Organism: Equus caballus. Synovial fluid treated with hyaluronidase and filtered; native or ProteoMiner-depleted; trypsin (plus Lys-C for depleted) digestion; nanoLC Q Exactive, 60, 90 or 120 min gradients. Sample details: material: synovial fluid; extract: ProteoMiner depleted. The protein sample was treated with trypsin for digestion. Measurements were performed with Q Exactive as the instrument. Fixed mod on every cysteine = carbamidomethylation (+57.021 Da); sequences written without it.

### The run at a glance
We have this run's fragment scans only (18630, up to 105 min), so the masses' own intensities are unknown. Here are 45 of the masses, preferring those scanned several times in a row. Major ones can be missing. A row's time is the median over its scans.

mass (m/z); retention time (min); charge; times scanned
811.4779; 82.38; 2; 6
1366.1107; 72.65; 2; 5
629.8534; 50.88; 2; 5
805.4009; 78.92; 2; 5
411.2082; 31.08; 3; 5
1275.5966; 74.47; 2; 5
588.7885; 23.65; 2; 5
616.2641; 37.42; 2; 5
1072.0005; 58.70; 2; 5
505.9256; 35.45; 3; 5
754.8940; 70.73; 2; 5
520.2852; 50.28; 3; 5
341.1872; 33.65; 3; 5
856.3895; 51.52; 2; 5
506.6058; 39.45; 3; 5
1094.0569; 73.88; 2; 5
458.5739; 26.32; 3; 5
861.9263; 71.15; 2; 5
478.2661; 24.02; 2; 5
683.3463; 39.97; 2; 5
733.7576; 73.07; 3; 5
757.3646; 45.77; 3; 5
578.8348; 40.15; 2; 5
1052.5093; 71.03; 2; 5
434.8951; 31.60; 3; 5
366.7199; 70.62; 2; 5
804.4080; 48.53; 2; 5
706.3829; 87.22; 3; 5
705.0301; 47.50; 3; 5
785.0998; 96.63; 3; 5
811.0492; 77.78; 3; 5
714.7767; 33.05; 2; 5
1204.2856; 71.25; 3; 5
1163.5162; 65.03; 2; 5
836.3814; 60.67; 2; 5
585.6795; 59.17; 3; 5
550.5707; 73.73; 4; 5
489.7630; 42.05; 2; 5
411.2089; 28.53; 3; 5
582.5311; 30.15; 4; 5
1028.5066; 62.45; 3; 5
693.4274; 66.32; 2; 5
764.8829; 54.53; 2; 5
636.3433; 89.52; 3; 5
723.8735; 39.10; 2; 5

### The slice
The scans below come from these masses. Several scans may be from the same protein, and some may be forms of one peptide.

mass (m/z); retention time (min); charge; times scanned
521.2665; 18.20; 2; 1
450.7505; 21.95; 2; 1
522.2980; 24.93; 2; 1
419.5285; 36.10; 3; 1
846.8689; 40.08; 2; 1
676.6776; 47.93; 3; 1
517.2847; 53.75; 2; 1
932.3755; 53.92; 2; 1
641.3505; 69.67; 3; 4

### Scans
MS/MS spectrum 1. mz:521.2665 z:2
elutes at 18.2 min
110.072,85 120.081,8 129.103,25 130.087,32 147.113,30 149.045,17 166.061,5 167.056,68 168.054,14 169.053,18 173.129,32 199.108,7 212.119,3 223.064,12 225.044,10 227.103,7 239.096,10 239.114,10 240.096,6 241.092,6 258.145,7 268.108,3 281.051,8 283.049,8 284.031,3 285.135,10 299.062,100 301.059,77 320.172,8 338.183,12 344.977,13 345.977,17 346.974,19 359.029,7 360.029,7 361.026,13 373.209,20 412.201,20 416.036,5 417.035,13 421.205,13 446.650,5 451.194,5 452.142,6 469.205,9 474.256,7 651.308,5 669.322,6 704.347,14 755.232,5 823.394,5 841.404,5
Candidate: SLHTETPEK
ID confidence: 0.99
From: Alpha-2-macroglobulin (A2M, F6QAD8)
Peak labels: immonium H = 110.07, y1-H2O = 129.10, y1-NH3 = 130.09, y1 = 147.11, a2 = 173.13, y2-H2O = 258.15, b3-H2O = 320.17, b3 = 338.18, y3 = 373.21, y7-H2O++ = 412.20, y7++ = 421.21, HTET internal = 469.21, y4 = 474.26, b6-H2O = 651.31, b6 = 669.32, y6 = 704.35, y7-H2O = 823.39, y7 = 841.40

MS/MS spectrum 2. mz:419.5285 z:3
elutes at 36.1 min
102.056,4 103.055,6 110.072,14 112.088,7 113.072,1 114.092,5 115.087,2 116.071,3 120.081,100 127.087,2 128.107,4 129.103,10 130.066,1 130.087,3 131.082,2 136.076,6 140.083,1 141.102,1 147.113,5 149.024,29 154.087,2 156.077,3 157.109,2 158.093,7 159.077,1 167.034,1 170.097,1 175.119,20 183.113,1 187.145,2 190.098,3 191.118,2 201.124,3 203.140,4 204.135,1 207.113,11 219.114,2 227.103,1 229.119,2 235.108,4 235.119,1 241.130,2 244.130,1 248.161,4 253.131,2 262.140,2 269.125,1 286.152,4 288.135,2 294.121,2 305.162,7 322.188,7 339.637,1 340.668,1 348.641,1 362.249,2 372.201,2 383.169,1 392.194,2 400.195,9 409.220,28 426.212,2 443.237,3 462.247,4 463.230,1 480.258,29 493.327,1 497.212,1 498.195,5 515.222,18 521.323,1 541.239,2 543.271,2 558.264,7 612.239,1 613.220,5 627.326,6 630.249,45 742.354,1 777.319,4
Candidate: RENDDFASFR
ID confidence: 0.99
From: Histidine-rich glycoprotein (hrg, A0A915VF08)
Peak labels: immonium E = 102.06, immonium R-NH3 = 112.09, immonium F = 120.08, AS-CO internal = 131.08, y1-H2O = 157.11, y1-NH3 = 158.09, AS internal = 159.08, y1 = 175.12, FA-CO internal = 191.12, SF-CO internal = 207.11, FA internal = 219.11, SF internal = 235.11, b2-NH3 = 269.13, b2 = 286.15, y2-NH3 = 305.16, y2 = 322.19, a3 = 372.20, b3-NH3 = 383.17, y3-NH3 = 392.19, b3 = 400.20, y3 = 409.22, y4-H2O = 462.25, y4-NH3 = 463.23, y4 = 480.26, b4-H2O = 497.21, b4-NH3 = 498.20, b4 = 515.22, b5-H2O = 612.24, b5-NH3 = 613.22, y5 = 627.33, b5 = 630.25, y6 = 742.35, b6 = 777.32

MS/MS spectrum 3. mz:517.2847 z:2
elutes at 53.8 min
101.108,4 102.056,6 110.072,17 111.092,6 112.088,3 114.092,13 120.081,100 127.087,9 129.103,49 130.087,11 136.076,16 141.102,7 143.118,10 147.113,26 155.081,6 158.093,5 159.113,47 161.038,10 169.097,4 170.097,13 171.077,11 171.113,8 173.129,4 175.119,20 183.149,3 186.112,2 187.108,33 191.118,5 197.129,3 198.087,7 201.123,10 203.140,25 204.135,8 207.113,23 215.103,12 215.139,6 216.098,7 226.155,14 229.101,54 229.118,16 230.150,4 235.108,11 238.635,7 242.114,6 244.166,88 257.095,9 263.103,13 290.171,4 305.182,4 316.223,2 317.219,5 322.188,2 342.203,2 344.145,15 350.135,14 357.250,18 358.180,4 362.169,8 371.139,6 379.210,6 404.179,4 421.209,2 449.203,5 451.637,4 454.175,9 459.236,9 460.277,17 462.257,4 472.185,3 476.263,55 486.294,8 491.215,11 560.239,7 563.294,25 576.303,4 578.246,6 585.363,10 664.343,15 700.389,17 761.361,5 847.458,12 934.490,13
Candidate: VSFDVELPK
ID confidence: 0.99
From: Inter-alpha-trypsin inhibitor heavy chain H3 (ITIH3, F7AE68)
Peak labels: immonium K = 101.11, immonium E = 102.06, immonium F = 120.08, y1-H2O = 129.10, y1-NH3 = 130.09, y1 = 147.11, a2 = 159.11, b2-H2O = 169.10, b2 = 187.11, y2-H2O = 226.16, y2 = 244.17, VEL internal = 342.20, DVE internal = 344.15, SFD internal = 350.14, y3 = 357.25, FDV internal = 362.17, a4 = 421.21, b4 = 449.20, y8-NH3++ = 459.24, y4 = 486.29, FDVE internal = 491.22, y5 = 585.36, y6 = 700.39, y7 = 847.46, y8 = 934.49

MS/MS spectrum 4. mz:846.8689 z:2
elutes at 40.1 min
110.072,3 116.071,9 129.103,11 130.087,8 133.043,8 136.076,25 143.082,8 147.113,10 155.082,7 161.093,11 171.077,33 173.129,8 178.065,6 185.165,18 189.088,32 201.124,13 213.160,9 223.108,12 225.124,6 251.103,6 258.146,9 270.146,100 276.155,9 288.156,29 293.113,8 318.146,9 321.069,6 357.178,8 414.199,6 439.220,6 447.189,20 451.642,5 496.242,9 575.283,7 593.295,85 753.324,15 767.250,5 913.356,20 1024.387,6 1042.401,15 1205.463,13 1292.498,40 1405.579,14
Candidate: STVISYECCPGYEK
ID confidence: 0.99
From: Transforming growth factor-beta-induced protein ig-h3 (TGFBI, F6UMQ4)
Peak labels: y1-H2O = 129.10, y1-NH3 = 130.09, immonium C(cam) = 133.04, immonium Y = 136.08, y1 = 147.11, PG internal = 155.08, a2 = 161.09, b2-H2O = 171.08, TV-CO internal = 173.13, VI-CO internal = 185.17, b2 = 189.09, TV internal = 201.12, VI internal = 213.16, SY-CO internal = 223.11, SY internal = 251.10, y2-H2O = 258.15, b3-H2O = 270.15, y2 = 276.16, b3 = 288.16, YE internal = 293.11, PGY internal = 318.15, CC internal = 321.07, y3 = 439.22, PGYE internal = 447.19, y4 = 496.24, y5-H2O = 575.28, y5 = 593.30, y6 = 753.32, y7 = 913.36, y8-H2O = 1024.39, y8 = 1042.40, y9 = 1205.46, y10 = 1292.50, y11 = 1405.58

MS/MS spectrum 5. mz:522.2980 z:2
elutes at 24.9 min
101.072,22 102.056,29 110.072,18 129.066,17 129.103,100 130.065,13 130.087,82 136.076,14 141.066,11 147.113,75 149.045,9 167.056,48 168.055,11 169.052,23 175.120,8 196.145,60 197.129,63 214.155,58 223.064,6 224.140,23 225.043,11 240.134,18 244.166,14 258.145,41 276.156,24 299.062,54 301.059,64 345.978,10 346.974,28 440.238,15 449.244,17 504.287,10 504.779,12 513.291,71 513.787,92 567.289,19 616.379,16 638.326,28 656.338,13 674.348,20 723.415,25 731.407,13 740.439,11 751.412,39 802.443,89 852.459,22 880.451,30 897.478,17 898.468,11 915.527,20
Candidate: QLADRALEK
ID confidence: 0.99
From: Histidine-rich glycoprotein (hrg, A0A915VF08)
Peak labels: a1 = 101.07, immonium E = 102.06, y1-H2O = 129.10, y1-NH3 = 130.09, y1 = 147.11, a2 = 214.16, b2-H2O = 224.14, y2-H2O = 258.15, y2 = 276.16, b8-H2O++ = 440.24, b8++ = 449.24, parent-H2O++ = 513.29, parent-NH3++ = 513.79, b5-NH3 = 567.29, y5 = 616.38, b6-NH3 = 638.33, y6 = 731.41, b7-NH3 = 751.41, y7 = 802.44, b8-NH3 = 880.45, b8 = 897.48, y8 = 915.53

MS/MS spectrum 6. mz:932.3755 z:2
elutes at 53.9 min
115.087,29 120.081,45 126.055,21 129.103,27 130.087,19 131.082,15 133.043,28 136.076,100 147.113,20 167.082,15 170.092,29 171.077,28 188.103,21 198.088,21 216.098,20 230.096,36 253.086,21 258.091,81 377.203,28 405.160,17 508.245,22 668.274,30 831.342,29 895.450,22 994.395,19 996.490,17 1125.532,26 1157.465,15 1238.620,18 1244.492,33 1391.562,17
Candidate: QSPCFSYYYCMTEK
ID confidence: 0.99
From: Alpha-2-macroglobulin (A2M, F6QAD8)
Peak labels: immonium F = 120.08, y1-H2O = 129.10, y1-NH3 = 130.09, immonium C(cam) = 133.04, immonium Y = 136.08, y1 = 147.11, a2 = 188.10, b2-H2O = 198.09, b2 = 216.10, PC-CO internal = 230.10, PC internal = 258.09, y3 = 377.20, PCF internal = 405.16, y4 = 508.25, y5 = 668.27, y6 = 831.34, y7 = 994.40, y8 = 1157.47, y9 = 1244.49, y10 = 1391.56

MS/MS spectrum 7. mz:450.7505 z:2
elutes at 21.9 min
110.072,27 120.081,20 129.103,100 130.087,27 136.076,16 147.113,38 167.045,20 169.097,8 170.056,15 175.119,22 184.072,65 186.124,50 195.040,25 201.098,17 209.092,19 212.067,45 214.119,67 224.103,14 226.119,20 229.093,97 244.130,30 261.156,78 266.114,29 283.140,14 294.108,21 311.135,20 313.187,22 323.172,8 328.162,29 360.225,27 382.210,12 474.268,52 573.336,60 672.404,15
Candidate: NNVVNVNK
ID confidence: 0.99
From: Transforming growth factor-beta-induced protein ig-h3 (TGFBI, F6UMQ4)
Peak labels: y1-H2O = 129.10, y1-NH3 = 130.09, y1 = 147.11, NV-CO internal = 186.12, a2 = 201.10, b2-NH3 = 212.07, NV internal = 214.12, b2 = 229.09, y2-NH3 = 244.13, y2 = 261.16, b3-NH3 = 311.14, NVV internal = 313.19, b3 = 328.16, y3 = 360.23, y4 = 474.27, y5 = 573.34, y6 = 672.40

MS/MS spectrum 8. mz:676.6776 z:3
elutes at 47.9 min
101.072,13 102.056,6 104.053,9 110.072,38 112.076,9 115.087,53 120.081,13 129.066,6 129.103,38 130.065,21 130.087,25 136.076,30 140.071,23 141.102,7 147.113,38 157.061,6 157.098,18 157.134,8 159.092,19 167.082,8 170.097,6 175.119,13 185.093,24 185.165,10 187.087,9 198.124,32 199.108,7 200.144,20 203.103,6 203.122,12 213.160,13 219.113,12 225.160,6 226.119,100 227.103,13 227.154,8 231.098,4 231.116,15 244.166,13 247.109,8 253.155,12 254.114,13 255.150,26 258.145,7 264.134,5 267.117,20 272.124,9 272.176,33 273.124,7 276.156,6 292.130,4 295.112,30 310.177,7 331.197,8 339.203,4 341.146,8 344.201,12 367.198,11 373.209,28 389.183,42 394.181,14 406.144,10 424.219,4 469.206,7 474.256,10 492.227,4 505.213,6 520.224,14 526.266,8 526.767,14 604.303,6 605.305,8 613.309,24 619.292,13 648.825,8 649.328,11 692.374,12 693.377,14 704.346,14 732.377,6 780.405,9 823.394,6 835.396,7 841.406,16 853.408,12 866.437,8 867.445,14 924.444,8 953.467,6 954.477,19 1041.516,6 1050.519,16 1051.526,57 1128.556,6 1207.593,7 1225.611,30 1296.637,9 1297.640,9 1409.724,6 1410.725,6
Against scan 1, the neutral mass is about 986.49 Da heavier. The peaks in common include that scan's y1, y3, y4, y6 and y7.
Candidate: PQYMVLAPSSLHTETPEK
ID confidence: 0.99
From: Alpha-2-macroglobulin (A2M, F6QAD8)
Peak labels: immonium Q = 101.07, immonium E = 102.06, immonium M = 104.05, immonium H = 110.07, y1-H2O = 129.10, y1-NH3 = 130.09, immonium Y = 136.08, y1 = 147.11, a2 = 198.12, b2 = 226.12, PSS-H2O internal = 254.11, y2-H2O = 258.15, PSS internal = 272.12, y2 = 276.16, MVL internal = 344.20, y3 = 373.21, b3 = 389.18, YMV internal = 394.18, HTET internal = 469.21, y4 = 474.26, a4 = 492.23, b4 = 520.22, y11-H2O++ = 604.30, y11++ = 613.31, b5 = 619.29, y12++ = 648.83, y12++ isotope = 649.33, y6 = 704.35, b6 = 732.38, y7-H2O = 823.39, y7 = 841.41, y9 = 1041.52, y10 = 1128.56, y11-H2O = 1207.59, y11 = 1225.61, y12 = 1296.64, y12 isotope = 1297.64, y13 = 1409.72, y13 isotope = 1410.73

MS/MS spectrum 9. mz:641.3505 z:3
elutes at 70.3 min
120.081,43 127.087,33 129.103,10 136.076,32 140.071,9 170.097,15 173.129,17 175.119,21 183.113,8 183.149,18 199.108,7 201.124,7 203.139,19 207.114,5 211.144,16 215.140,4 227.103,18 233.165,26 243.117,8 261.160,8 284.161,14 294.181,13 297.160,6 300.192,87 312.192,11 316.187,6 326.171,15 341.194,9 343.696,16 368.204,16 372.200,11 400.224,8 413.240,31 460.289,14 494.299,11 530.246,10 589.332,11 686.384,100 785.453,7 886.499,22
Candidate: LFDSYPITVTVPEVVSR
ID confidence: 0.90
From: Clusterin (CLU, Q29482)
Peak labels: immonium F = 120.08, immonium Y = 136.08, TV-CO internal = 173.13, y1 = 175.12, TV-H2O internal = 183.11, PI-CO internal = 183.15, PE-CO internal = 199.11, TV internal = 201.12, PI internal = 211.14, IT internal = 215.14, PE internal = 227.10, a2 = 233.17, b2 = 261.16, PIT-H2O internal = 294.18, VTV internal = 300.19, PIT internal = 312.19, VPE internal = 326.17, y6++ = 343.70, y4 = 460.29, y5 = 589.33, y6 = 686.38, y7 = 785.45, y8 = 886.50

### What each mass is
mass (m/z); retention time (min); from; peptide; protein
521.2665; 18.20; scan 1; SLHTETPEK; A2M
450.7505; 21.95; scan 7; NNVVNVNK; TGFBI
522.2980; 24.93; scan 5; QLADRALEK; hrg
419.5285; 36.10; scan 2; RENDDFASFR; hrg
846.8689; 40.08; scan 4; STVISYECCPGYEK; TGFBI
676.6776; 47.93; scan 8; PQYMVLAPSSLHTETPEK; A2M
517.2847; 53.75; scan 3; VSFDVELPK; ITIH3
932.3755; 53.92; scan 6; QSPCFSYYYCMTEK; A2M
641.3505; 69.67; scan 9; LFDSYPITVTVPEVVSR; CLU

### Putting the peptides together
- Scans 1, 6 and 8: 3 peptides of Alpha-2-macroglobulin (A2M, F6QAD8). These scans cover residues 29-46 and 429-442 of its 1467 residues.
- Scans 2 and 5: 2 peptides of Histidine-rich glycoprotein (hrg, A0A915VF08). These scans cover residues 159-167 and 170-179 of its 509 residues.
- Scans 4 and 7: 2 peptides of Transforming growth factor-beta-induced protein ig-h3 (TGFBI, F6UMQ4). These scans cover residues 77-90 and 603-610 of its 734 residues.